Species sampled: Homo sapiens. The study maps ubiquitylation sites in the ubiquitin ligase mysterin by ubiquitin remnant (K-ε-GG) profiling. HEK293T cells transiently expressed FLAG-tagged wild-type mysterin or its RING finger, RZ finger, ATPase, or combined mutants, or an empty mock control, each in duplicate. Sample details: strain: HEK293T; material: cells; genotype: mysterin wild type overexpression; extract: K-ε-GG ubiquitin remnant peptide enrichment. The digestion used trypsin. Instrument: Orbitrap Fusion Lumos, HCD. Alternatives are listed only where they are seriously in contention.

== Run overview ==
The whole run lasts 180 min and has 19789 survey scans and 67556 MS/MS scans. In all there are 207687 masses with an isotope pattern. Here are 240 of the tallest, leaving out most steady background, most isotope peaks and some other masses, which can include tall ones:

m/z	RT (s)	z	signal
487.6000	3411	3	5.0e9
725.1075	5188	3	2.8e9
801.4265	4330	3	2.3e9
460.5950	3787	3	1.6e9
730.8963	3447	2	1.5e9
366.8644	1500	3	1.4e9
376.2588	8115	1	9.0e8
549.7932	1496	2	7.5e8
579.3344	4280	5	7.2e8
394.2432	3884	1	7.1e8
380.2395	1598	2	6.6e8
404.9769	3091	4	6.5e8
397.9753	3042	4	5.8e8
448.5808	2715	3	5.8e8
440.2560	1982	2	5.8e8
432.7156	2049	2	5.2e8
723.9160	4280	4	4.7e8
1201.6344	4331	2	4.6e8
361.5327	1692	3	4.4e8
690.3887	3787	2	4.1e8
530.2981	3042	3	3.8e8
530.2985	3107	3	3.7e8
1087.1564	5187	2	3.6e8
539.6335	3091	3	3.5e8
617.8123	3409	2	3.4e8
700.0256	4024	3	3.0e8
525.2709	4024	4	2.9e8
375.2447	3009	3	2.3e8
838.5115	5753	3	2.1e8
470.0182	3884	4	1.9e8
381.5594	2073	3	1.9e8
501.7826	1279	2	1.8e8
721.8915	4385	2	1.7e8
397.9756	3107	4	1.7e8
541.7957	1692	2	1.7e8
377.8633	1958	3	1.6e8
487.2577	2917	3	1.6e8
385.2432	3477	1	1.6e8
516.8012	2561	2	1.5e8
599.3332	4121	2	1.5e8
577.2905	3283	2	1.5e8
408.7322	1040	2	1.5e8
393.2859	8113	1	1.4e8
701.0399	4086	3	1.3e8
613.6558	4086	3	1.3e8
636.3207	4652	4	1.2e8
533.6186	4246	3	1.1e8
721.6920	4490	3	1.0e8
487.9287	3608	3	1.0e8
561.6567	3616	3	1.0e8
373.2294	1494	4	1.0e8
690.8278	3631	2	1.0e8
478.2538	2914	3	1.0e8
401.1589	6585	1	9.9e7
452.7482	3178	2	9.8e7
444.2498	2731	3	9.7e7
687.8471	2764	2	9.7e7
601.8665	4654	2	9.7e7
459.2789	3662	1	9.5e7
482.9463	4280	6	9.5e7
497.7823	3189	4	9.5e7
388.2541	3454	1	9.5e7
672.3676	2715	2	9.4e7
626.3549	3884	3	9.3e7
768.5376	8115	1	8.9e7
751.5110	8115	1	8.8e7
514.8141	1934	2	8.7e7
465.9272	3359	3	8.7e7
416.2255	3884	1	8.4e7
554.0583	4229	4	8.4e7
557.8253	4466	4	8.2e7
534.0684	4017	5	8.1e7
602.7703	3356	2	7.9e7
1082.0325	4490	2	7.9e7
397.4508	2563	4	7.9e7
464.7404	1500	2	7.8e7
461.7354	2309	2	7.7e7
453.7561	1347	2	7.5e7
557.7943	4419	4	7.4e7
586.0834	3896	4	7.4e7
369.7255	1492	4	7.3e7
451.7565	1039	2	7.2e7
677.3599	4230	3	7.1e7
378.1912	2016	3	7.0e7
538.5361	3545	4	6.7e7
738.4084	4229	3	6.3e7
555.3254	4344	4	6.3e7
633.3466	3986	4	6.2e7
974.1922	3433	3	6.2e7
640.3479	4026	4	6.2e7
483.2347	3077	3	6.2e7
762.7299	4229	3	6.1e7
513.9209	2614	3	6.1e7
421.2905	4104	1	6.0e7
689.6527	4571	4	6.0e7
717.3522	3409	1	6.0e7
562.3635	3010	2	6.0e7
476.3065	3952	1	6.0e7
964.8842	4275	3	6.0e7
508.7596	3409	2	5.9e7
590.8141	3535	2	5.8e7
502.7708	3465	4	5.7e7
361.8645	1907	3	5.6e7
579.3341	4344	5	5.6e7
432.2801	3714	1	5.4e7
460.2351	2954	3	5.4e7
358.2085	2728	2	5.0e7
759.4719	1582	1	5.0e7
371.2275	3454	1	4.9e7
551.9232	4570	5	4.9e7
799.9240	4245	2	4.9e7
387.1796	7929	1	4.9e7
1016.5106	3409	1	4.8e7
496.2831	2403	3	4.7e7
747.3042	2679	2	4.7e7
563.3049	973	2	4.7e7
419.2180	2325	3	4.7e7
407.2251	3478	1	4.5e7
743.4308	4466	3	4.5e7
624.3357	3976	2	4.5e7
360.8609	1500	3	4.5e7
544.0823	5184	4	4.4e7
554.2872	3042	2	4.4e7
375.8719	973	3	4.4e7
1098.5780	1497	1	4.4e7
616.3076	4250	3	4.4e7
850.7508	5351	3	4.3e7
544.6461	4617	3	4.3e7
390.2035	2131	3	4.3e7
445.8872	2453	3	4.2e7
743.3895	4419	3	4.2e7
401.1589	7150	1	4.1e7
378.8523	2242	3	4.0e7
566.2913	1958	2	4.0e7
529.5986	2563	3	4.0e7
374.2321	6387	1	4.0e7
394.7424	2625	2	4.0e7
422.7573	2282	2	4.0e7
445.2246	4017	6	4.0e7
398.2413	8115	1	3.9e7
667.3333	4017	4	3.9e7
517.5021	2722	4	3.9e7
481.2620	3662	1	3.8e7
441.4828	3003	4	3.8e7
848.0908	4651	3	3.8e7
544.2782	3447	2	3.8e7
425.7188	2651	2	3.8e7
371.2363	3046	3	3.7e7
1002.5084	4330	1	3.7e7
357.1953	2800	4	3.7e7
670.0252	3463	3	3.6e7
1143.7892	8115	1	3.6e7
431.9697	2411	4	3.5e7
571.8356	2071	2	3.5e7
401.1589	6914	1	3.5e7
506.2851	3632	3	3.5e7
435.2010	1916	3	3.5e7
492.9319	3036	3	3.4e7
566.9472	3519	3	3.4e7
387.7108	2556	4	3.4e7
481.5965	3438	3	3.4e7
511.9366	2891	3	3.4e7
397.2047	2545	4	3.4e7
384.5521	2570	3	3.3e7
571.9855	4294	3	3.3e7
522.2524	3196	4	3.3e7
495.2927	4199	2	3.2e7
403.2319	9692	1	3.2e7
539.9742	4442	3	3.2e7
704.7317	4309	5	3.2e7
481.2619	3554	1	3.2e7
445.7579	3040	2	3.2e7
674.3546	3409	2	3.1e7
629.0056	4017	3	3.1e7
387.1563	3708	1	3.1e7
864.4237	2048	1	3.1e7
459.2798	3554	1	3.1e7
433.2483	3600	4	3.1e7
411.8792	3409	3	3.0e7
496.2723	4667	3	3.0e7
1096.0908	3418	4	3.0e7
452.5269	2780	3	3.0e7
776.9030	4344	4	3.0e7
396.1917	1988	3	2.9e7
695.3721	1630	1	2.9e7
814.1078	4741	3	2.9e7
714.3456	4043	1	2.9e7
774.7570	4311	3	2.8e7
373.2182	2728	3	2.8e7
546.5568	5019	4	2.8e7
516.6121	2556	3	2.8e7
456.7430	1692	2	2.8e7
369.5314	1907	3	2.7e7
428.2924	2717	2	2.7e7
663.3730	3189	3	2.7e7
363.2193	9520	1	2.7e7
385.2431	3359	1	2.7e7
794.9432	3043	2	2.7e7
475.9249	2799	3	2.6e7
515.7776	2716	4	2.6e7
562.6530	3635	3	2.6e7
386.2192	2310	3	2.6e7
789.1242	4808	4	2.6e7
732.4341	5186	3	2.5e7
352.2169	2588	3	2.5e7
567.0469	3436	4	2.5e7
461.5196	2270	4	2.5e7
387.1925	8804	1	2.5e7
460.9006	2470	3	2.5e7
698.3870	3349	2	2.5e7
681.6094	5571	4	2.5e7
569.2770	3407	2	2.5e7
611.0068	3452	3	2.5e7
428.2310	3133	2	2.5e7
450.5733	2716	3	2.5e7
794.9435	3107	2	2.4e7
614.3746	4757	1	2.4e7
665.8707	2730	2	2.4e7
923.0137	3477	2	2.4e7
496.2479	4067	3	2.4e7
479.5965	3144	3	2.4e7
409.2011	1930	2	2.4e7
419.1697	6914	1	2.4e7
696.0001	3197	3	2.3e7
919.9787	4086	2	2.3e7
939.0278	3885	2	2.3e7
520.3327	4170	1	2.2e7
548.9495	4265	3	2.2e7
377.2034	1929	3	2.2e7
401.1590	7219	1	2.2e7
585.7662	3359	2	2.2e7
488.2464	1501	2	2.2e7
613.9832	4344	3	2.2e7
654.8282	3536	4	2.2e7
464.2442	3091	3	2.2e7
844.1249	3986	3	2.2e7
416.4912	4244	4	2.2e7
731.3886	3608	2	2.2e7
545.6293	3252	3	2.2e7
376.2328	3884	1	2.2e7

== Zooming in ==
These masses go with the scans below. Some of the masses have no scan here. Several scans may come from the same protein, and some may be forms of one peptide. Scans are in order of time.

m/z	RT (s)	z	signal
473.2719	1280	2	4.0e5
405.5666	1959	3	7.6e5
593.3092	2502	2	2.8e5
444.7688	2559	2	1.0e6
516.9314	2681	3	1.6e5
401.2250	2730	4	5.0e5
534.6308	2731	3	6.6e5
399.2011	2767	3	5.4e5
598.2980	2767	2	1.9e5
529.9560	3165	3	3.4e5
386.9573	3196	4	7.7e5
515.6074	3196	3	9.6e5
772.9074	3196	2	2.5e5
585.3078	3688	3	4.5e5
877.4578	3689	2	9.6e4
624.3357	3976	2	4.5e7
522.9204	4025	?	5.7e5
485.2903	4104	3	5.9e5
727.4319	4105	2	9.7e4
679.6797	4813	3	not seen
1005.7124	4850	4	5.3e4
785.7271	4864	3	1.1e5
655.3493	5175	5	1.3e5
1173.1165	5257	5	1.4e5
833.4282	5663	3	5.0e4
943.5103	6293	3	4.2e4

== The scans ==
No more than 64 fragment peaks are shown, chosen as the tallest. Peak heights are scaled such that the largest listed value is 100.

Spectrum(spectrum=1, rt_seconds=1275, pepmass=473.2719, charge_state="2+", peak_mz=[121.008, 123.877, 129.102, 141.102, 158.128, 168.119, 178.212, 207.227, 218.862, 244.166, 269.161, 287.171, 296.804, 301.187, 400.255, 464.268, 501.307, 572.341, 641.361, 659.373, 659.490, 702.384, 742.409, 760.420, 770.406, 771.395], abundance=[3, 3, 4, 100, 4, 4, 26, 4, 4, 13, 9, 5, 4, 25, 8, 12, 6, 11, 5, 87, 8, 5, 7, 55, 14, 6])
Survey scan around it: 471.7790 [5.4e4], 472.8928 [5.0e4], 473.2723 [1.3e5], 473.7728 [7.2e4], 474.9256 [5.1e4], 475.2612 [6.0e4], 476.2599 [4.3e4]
Proposed peptide: GKTLSSQPK (0.99)
Interpreted peaks:
- 244.166: y2
- 659.373: y6
- 760.420: y7
- 287.171: b3
- 400.255: b4
- 702.384: b7
- 129.102: y1-H2O
- 641.361: y6-H2O
- 742.409: y7-H2O
- 269.161: b3-H2O
- 158.128: a2
- 464.268: parent-H2O++

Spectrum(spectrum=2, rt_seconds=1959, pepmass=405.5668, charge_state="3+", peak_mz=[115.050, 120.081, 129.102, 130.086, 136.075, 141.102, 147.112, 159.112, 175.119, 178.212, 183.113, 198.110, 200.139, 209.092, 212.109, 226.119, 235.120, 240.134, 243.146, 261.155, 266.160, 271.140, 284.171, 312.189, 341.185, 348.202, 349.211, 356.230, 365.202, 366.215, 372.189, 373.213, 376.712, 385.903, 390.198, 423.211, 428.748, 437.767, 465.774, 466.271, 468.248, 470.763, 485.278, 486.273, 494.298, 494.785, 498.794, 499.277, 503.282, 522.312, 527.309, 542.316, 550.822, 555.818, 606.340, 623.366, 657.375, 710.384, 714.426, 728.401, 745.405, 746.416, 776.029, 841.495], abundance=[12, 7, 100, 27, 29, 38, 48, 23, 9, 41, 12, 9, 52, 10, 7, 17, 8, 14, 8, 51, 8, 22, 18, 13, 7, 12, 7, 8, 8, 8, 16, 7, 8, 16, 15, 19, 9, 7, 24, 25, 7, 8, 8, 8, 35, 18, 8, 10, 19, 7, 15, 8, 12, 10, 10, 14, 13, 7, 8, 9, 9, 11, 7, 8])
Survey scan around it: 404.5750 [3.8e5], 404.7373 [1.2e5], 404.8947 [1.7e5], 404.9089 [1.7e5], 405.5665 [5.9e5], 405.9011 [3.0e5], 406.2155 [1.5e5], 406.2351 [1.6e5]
Proposed peptide: NLKNK(gg)IENK (0.40); NLKNK(gg)LENK (0.40); NLK(gg)NKIENK (0.15)
Interpreted peaks, taking the likeliest candidate:
- 147.112: y1
- 261.155: y2
- 390.198: y3
- 503.282: y4
- 373.213: y5++
- 550.822: y8++
- 356.230: b3
- 129.102: y1-H2O
- 130.086: y1-NH3
- 243.146: y2-H2O
- 372.189: y3-H2O
- 485.278: y4-H2O
- 728.401: y5-NH3
- 542.316: y8-NH3++
- 200.139: a2

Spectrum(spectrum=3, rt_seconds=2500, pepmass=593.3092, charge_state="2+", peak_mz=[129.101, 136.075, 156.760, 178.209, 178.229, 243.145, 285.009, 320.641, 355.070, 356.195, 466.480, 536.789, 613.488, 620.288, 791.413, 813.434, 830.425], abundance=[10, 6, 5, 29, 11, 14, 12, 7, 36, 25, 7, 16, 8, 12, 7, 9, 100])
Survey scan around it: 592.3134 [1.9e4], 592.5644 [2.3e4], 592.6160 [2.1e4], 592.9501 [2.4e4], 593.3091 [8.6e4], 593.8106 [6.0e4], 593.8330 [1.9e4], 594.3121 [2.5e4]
Proposed peptide: (ac)-AK(gg)PLTDQEK (0.90)
Interpreted peaks:
- 620.288: y5
- 830.425: y7
- 536.789: y8++
- 356.195: b2
- 129.101: y1-H2O

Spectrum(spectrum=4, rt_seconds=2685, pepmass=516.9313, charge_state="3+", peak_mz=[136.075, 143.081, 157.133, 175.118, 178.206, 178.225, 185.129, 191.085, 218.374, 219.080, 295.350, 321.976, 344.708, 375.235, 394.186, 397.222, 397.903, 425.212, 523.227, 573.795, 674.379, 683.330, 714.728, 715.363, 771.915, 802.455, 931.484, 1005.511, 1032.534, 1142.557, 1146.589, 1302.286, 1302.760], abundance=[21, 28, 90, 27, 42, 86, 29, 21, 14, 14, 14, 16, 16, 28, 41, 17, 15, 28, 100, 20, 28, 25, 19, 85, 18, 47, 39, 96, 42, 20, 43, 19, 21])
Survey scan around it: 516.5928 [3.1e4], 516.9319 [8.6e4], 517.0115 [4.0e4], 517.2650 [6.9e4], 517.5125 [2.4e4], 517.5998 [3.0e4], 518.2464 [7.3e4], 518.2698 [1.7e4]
Proposed peptide: ALSMNTENAK(gg)VTR (0.99)
Interpreted peaks:
- 175.118: y1
- 375.235: y3
- 344.708: y5++
- 802.455: y6
- 931.484: y7
- 1032.534: y8
- 1146.589: y9
- 573.795: y9++
- 185.129: b2
- 157.133: a2

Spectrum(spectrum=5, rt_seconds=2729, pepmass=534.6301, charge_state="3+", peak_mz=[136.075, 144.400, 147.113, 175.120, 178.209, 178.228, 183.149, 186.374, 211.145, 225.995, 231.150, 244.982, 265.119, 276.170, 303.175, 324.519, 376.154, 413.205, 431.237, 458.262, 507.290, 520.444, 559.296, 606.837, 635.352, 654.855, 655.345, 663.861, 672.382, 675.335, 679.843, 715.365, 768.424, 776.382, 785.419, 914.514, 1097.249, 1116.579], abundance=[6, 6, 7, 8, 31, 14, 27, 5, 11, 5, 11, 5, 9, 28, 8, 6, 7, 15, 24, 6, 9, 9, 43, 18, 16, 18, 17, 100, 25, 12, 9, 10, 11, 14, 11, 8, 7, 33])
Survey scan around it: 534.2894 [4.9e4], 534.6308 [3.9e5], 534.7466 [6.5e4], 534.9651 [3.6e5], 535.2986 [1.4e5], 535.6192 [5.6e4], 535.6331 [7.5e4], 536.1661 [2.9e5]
Proposed peptide: FKPLSDK(gg)IQQQR (0.99)
Interpreted peaks:
- 175.120: y1
- 303.175: y2
- 431.237: y3
- 559.296: y4
- 672.382: y5
- 914.514: y6
- 1116.579: y8
- 663.861: y10++
- 276.170: b2
- 654.855: y10-H2O++
- 183.149: internal-PL-CO
- 211.145: internal-PL
- 413.205: internal-PLSD
- 655.345: internal-PLSDK(gg)
- 768.424: internal-PLSDK(gg)I

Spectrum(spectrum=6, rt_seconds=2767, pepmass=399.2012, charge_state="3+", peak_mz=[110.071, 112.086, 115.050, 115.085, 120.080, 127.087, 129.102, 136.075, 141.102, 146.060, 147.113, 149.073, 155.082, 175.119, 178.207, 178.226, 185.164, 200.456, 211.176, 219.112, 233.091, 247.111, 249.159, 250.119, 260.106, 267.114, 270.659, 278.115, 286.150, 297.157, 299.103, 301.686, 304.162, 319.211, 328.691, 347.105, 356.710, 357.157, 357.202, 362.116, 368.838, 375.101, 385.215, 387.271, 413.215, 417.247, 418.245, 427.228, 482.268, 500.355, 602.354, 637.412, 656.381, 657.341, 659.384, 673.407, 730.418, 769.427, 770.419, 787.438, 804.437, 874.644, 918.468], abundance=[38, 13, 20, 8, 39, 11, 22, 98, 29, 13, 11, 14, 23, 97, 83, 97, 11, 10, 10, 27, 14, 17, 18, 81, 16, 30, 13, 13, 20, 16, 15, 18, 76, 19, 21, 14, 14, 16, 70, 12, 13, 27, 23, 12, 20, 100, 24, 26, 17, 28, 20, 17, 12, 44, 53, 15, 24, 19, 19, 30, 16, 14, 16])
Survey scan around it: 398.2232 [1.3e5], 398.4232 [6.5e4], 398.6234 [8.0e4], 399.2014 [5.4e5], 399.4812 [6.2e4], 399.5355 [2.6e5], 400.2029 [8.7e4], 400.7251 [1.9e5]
Proposed peptide: NYMQK(gg)LER (0.99)
Interpreted peaks:
- 175.119: y1
- 304.162: y2
- 417.247: y3
- 659.384: y4
- 787.438: y5
- 918.468: y6
- 278.115: b2
- 286.150: y2-H2O
- 769.427: y5-H2O
- 770.419: y5-NH3
- 385.215: y5-H2O++
- 260.106: b2-H2O
- 250.119: a2
- 112.086: imm R-NH3
- 136.075: imm Y

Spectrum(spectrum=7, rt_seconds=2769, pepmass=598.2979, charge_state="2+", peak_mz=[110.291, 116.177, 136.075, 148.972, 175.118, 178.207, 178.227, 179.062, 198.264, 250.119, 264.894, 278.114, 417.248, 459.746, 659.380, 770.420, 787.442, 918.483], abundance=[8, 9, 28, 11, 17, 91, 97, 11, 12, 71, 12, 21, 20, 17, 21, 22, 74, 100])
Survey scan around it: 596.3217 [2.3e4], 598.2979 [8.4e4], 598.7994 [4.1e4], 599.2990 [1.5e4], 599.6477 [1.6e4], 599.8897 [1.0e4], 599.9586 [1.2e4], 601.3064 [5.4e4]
The same neutral mass as scan 6, at another charge and at about the same time. Recurring here: scan 6's b2, y1, y3, y4, y5 and y6.
Proposed peptide: NYMQK(gg)LER (0.99)
Interpreted peaks:
- 175.118: y1
- 417.248: y3
- 659.380: y4
- 787.442: y5
- 918.483: y6
- 459.746: y6++
- 278.114: b2
- 770.420: y5-NH3
- 250.119: a2
- 136.075: imm Y

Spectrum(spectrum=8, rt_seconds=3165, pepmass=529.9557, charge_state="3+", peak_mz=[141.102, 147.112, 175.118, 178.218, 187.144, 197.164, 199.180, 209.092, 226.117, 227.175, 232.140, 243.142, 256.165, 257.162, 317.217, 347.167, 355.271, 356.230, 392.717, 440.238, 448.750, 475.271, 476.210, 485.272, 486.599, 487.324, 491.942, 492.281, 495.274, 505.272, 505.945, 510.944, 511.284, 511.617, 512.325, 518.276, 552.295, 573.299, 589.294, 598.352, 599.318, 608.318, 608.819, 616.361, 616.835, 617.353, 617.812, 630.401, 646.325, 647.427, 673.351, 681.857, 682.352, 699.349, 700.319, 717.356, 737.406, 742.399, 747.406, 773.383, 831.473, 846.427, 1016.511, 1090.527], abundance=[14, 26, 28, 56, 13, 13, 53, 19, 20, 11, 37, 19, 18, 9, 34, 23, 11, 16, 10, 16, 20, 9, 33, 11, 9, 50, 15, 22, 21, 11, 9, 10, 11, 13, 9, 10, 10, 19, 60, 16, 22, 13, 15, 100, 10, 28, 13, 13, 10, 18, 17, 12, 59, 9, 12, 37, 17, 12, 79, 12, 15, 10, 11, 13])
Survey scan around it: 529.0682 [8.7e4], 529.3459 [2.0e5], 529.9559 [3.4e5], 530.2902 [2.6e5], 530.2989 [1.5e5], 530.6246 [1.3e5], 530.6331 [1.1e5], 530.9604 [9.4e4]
Proposed peptide: NKLENK(gg)MEGIGLK (0.99)
Interpreted peaks:
- 147.112: y1
- 317.217: y3
- 487.324: y5
- 616.361: y6
- 747.406: y7
- 495.274: y8++
- 552.295: y9++
- 673.351: y11++
- 737.406: y12++
- 491.942: y12+++
- 243.142: b2
- 356.230: b3
- 485.272: b4
- 599.318: b5
- 598.352: y6-H2O
- 226.117: b2-NH3
- 492.281: y12+++ M+1

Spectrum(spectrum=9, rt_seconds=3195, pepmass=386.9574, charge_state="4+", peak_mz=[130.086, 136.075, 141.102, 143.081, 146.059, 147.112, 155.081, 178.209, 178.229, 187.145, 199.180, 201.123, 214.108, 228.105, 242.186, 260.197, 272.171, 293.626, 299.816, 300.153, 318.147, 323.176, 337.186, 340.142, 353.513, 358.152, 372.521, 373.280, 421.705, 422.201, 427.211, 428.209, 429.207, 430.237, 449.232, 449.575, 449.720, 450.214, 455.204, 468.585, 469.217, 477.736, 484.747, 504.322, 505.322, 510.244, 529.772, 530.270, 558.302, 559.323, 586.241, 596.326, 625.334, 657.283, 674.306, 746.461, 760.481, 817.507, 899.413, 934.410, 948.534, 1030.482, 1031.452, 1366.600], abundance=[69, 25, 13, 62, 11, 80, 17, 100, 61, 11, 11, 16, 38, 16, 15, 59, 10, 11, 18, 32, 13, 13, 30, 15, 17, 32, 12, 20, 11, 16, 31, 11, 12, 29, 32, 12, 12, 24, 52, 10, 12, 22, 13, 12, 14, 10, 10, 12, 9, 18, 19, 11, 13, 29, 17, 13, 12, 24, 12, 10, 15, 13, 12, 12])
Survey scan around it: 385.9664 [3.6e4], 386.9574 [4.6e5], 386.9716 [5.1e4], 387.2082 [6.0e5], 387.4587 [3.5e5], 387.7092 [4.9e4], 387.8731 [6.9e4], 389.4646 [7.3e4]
Proposed peptide: AAPGYHMAK(gg)MIIK (0.99)
Interpreted peaks:
- 147.112: y1
- 260.197: y2
- 373.280: y3
- 187.145: y3++
- 504.322: y4
- 746.461: y5
- 817.507: y6
- 948.534: y7
- 143.081: b2
- 429.207: b11+++
- 130.086: y1-NH3
- 242.186: y2-H2O
- 318.147: internal-PGY
- 340.142: internal-HMA
- 358.152: internal-GYH
- 455.204: internal-PGYH
- 558.302: internal-AK(gg)MI
- 586.241: internal-PGYHM
- 657.283: internal-PGYHMA
- 136.075: imm Y

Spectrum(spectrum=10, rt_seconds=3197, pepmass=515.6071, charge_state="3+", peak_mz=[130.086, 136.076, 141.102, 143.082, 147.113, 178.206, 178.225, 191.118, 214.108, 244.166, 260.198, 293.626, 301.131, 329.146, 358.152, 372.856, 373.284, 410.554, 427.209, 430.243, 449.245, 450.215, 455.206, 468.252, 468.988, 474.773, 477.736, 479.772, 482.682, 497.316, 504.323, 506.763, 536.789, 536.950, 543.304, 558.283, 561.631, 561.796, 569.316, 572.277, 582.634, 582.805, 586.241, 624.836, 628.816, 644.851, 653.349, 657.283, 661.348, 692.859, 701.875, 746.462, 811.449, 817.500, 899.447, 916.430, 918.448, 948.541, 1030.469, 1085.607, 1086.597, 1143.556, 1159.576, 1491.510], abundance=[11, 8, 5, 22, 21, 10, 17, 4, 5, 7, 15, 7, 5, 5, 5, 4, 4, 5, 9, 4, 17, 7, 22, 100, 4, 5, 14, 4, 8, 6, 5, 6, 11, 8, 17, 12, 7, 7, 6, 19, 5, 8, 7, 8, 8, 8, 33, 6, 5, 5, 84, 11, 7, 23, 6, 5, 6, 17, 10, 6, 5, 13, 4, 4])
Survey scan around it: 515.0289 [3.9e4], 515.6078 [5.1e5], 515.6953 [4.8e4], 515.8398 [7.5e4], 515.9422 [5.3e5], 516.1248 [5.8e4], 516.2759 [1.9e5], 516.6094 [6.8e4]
The same neutral mass as scan 9, at another charge and at about the same time. Shared peaks include scan 9's b2, y1, y2, y3, y4, y5, y6 and y7.
Proposed peptide: AAPGYHMAK(gg)MIIK (0.99)
Interpreted peaks:
- 147.113: y1
- 260.198: y2
- 373.284: y3
- 504.323: y4
- 746.462: y5
- 817.500: y6
- 948.541: y7
- 474.773: y7++
- 1085.607: y8
- 543.304: y8++
- 624.836: y9++
- 653.349: y10++
- 701.875: y11++
- 468.252: y11+++
- 143.082: b2
- 130.086: y1-NH3
- 358.152: internal-GYH
- 455.206: internal-PGYH
- 657.283: internal-PGYHMA
- 136.076: imm Y

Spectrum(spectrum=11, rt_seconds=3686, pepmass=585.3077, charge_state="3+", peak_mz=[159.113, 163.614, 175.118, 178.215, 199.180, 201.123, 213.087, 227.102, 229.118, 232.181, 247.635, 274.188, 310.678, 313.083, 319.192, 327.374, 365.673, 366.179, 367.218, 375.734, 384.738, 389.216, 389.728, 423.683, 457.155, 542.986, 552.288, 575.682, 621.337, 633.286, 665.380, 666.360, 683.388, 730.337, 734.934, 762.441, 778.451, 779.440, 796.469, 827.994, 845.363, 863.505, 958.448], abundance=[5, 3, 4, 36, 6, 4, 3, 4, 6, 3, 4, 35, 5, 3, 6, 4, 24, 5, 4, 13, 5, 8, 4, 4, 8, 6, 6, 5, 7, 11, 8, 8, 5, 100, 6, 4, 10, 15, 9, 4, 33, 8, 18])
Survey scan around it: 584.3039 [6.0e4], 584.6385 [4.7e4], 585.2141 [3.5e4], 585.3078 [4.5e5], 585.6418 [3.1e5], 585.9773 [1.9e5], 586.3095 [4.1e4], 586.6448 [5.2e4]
Proposed peptide: QAK(gg)QLLIDPEDDVR (0.99)
Interpreted peaks:
- 175.118: y1
- 274.188: y2
- 389.216: y3
- 633.286: y5
- 730.337: y6
- 365.673: y6++
- 845.363: y7
- 958.448: y8
- 683.388: b5
- 796.469: b6
- 552.288: b4-H2O
- 665.380: b5-H2O
- 666.360: b5-NH3
- 778.451: b6-H2O
- 779.440: b6-NH3
- 201.123: internal-ID-CO
- 213.087: internal-DP
- 227.102: internal-PE
- 229.118: internal-ID
- 457.155: internal-DPED

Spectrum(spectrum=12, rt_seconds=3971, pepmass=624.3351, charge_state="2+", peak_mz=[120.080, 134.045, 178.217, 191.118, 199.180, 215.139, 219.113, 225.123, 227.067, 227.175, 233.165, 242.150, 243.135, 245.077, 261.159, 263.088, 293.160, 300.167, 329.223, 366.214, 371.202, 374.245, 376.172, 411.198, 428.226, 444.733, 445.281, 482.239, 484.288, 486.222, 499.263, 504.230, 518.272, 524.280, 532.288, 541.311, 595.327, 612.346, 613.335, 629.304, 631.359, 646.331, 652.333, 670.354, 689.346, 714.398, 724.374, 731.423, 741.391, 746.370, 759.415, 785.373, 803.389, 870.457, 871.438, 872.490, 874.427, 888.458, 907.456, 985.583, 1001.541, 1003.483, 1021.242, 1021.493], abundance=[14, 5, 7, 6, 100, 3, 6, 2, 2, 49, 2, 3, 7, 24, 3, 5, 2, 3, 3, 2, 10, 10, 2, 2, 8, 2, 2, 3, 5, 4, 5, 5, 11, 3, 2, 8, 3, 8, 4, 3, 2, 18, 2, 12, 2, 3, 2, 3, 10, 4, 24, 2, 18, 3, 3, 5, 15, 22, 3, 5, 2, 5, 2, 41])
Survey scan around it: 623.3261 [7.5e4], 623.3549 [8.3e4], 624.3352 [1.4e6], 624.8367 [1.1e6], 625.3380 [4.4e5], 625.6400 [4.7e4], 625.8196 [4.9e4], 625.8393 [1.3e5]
Proposed peptide: no reliable match

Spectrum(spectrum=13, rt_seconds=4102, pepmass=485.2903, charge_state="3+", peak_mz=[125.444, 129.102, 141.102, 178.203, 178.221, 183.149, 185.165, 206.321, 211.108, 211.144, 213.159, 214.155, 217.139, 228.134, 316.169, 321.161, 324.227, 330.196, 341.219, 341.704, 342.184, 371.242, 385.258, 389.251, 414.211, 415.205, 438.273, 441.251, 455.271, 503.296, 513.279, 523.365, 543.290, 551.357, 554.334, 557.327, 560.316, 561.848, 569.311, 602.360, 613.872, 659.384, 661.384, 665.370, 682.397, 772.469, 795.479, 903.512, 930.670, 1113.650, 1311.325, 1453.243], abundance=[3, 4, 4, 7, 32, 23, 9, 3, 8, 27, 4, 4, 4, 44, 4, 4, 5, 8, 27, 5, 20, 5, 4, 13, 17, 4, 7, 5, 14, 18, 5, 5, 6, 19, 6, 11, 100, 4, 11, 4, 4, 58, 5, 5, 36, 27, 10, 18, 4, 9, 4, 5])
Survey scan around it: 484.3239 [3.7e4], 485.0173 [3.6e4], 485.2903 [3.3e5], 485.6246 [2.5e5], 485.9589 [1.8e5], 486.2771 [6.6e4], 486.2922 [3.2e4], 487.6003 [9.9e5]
Proposed peptide: VQIPIMLVGNK(gg)K (0.95)
Interpreted peaks:
- 389.251: y2
- 503.296: y3
- 560.316: y4
- 659.384: y5
- 330.196: y5++
- 772.469: y6
- 903.512: y7
- 1113.650: y9
- 557.327: y9++
- 613.872: y10++
- 228.134: b2
- 341.219: b3
- 438.273: b4
- 551.357: b5
- 682.397: b6
- 795.479: b7
- 129.102: y1-H2O
- 371.242: y2-H2O
- 543.290: y4-NH3
- 211.108: b2-NH3
- 665.370: b6-NH3
- 523.365: a5
- 183.149: internal-IP-CO
- 185.165: internal-LV-CO
- 211.144: internal-IP
- 213.159: internal-LV
- 324.227: internal-IPI
- 342.184: internal-PIM
- 414.211: internal-GNK(gg)
- 455.271: internal-IPIM
- 513.279: internal-VGNK(gg)

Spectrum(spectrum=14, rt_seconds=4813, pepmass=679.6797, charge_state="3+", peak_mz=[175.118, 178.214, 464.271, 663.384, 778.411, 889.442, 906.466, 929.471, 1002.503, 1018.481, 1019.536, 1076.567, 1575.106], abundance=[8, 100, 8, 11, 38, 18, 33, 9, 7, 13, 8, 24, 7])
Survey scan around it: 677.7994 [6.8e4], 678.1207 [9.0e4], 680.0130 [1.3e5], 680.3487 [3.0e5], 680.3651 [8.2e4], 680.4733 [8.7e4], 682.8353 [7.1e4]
Proposed peptide: ESGK(gg)ASSSLGLQDFDLLR (0.90)
Interpreted peaks:
- 175.118: y1
- 663.384: y5
- 778.411: y6
- 906.466: y7
- 1019.536: y8
- 1076.567: y9
- 1018.481: b10
- 889.442: y7-NH3

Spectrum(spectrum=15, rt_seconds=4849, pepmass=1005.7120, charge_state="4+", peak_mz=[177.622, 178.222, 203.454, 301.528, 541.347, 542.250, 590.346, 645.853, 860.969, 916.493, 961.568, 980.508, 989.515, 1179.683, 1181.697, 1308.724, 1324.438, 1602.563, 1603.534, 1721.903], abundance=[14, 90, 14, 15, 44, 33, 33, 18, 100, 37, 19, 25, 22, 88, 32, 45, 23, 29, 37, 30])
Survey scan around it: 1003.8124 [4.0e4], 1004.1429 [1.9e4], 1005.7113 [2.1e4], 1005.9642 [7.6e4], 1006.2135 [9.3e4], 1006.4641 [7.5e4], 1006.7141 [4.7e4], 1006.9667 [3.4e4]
Proposed peptide: YDEEGGGEEDQDYDLSQLQQPDTVEPDAIK(gg)PVGIR (0.60)
Interpreted peaks:
- 541.347: y5
- 1179.683: y10
- 590.346: y10++
- 1308.724: y11
- 860.969: y15++
- 980.508: y25+++
- 1324.438: b12
- 1602.563: b14
- 645.853: y11-H2O++
- 916.493: y16-NH3++

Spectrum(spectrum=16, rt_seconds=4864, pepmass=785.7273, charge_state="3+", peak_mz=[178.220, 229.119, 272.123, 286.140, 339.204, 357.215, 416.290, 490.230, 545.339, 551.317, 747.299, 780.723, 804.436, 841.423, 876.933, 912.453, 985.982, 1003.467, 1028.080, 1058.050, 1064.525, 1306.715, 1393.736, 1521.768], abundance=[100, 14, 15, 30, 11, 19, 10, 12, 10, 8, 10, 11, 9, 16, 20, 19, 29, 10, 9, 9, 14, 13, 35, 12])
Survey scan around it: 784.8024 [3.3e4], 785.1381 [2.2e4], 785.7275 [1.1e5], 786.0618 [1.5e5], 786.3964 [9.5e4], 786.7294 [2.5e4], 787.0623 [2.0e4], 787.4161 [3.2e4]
Proposed peptide: IDGVFAAC(cam)QSGSFDK(gg)LEAVVK (0.98)
Interpreted peaks:
- 416.290: y4
- 545.339: y5
- 1306.715: y11
- 1393.736: y12
- 1521.768: y13
- 841.423: y14++
- 876.933: y15++
- 912.453: y16++
- 985.982: y17++
- 229.119: b2
- 286.140: b3
- 272.123: internal-DGV

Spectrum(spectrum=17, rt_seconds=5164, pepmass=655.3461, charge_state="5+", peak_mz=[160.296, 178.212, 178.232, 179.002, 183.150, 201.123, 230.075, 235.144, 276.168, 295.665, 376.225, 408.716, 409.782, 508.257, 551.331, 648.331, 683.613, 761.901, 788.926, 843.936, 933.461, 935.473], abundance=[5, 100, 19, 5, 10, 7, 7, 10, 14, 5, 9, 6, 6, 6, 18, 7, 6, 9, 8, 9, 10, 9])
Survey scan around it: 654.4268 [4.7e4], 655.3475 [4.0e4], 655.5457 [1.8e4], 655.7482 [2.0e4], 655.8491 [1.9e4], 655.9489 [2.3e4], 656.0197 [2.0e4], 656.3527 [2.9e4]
Proposed peptide: DNSILPPLDKEK(gg)GETLLSPLVMC(cam)GPHGLK (0.30); DNSILPPLDK(gg)EKGETLLSPLVMC(cam)GPHGLK (0.30)
The site of the modification is ambiguous.
Interpreted peaks, taking the likeliest candidate:
- 551.331: y5
- 276.168: y5++
- 648.331: y12++
- 230.075: b2

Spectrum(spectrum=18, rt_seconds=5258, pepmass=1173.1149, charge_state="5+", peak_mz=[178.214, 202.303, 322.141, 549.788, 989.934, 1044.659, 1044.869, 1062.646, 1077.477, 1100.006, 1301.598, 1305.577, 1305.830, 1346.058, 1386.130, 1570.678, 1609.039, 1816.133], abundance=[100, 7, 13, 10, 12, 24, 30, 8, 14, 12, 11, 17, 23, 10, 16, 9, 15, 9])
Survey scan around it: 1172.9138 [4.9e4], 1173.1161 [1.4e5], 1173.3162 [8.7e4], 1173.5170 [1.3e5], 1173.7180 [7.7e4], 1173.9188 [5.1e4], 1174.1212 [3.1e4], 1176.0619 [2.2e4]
Proposed peptide: no peptide assigned

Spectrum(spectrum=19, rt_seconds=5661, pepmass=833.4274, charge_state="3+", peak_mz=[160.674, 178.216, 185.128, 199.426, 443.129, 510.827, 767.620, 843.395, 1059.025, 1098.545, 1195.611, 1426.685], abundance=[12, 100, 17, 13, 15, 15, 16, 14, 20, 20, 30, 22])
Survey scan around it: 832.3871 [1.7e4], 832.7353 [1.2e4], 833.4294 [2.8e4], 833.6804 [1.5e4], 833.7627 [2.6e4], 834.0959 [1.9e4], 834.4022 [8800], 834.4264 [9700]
Proposed peptide: ALTPAFLVC(cam)VGSSPFC(cam)K(gg)NFLR (0.90)
Interpreted peaks:
- 1098.545: y7
- 1195.611: y8
- 1426.685: y11
- 843.395: y13++
- 185.128: b2

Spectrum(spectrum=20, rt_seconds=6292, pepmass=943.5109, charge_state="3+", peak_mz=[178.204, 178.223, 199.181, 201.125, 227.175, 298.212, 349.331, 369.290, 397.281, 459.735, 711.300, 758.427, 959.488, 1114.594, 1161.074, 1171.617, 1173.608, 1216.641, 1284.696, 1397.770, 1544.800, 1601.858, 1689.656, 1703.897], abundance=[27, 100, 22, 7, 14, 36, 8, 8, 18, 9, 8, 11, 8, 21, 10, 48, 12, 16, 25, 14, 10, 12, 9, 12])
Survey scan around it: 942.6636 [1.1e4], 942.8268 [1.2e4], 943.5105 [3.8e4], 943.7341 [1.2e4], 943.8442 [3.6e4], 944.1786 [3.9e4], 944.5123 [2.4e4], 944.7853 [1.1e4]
Proposed peptide: LIAVIGDEDTVTGFLLGGIGELNK(gg)NR (0.90)
Interpreted peaks:
- 758.427: y5
- 1114.594: y9
- 1171.617: y10
- 1284.696: y11
- 1397.770: y12
- 1601.858: y14
- 227.175: b2
- 298.212: b3
- 397.281: b4
- 199.181: a2
- 201.125: internal-TV

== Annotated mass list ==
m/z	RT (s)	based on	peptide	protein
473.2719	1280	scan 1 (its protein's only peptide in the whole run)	GKTLSSQPK	AFAP1 (rests on one peptide)
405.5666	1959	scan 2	NLKNK(gg)IENK (site uncertain)	ARL6IP5 (or a close relative)
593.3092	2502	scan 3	(ac)-AK(gg)PLTDQEK	PYGL
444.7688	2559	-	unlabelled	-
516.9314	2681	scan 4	ALSMNTENAK(gg)VTR	SLC4A7 (or a close relative)
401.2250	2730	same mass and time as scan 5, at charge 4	FKPLSDK(gg)IQQQR	RFC4
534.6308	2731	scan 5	FKPLSDK(gg)IQQQR	RFC4
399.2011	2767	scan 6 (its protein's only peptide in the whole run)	NYMQK(gg)LER	MLF1 (rests on one peptide)
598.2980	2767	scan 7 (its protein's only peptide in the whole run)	NYMQK(gg)LER	MLF1 (rests on one peptide)
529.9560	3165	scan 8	NKLENK(gg)MEGIGLK	ARL6IP5
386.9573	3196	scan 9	AAPGYHMAK(gg)MIIK	PYGL
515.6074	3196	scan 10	AAPGYHMAK(gg)MIIK	PYGL
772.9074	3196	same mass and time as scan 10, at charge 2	AAPGYHMAK(gg)MIIK	PYGL
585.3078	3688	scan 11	QAK(gg)QLLIDPEDDVR	CDH2
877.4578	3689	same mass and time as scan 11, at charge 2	QAK(gg)QLLIDPEDDVR	CDH2
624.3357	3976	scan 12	unlabelled	-
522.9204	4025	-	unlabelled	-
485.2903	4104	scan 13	VQIPIMLVGNK(gg)K	RHEB
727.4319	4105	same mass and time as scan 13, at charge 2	VQIPIMLVGNK(gg)K	RHEB
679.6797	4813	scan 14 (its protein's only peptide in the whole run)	ESGK(gg)ASSSLGLQDFDLLR	PRKCI (rests on one peptide)
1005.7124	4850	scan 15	YDEEGGGEEDQDYDLSQLQQPDTVEPDAIK(gg)PVGIR (uncertain)	CDH2, if the peptide is right
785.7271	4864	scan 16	IDGVFAAC(cam)QSGSFDK(gg)LEAVVK	RFC4
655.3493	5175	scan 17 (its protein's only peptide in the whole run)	DNSILPPLDKEK(gg)GETLLSPLVMC(cam)GPHGLK (only a guess)	TJP1, if the peptide is right (rests on one peptide)
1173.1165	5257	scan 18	unlabelled	-
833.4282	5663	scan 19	ALTPAFLVC(cam)VGSSPFC(cam)K(gg)NFLR	TTC4
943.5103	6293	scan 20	LIAVIGDEDTVTGFLLGGIGELNK(gg)NR	ATP6V1F

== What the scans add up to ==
- Scans 2 and 8: 2 peptides of PRA1 family protein 3 (ARL6IP5, O75915). These scans cover residues 143-158 of its 188 residues. 1 of the peptides could also come from a close relative.
- Scans 3, 9 and 10: 2 peptides of Glycogen phosphorylase, liver form (PYGL, P06737). These scans cover residues 2-10 and 610-622 of its 847 residues.
- Scans 5 and 16: 2 peptides of Replication factor C subunit 4 (RFC4, P35249). These scans cover residues 199-210 and 274-294 of its 363 residues.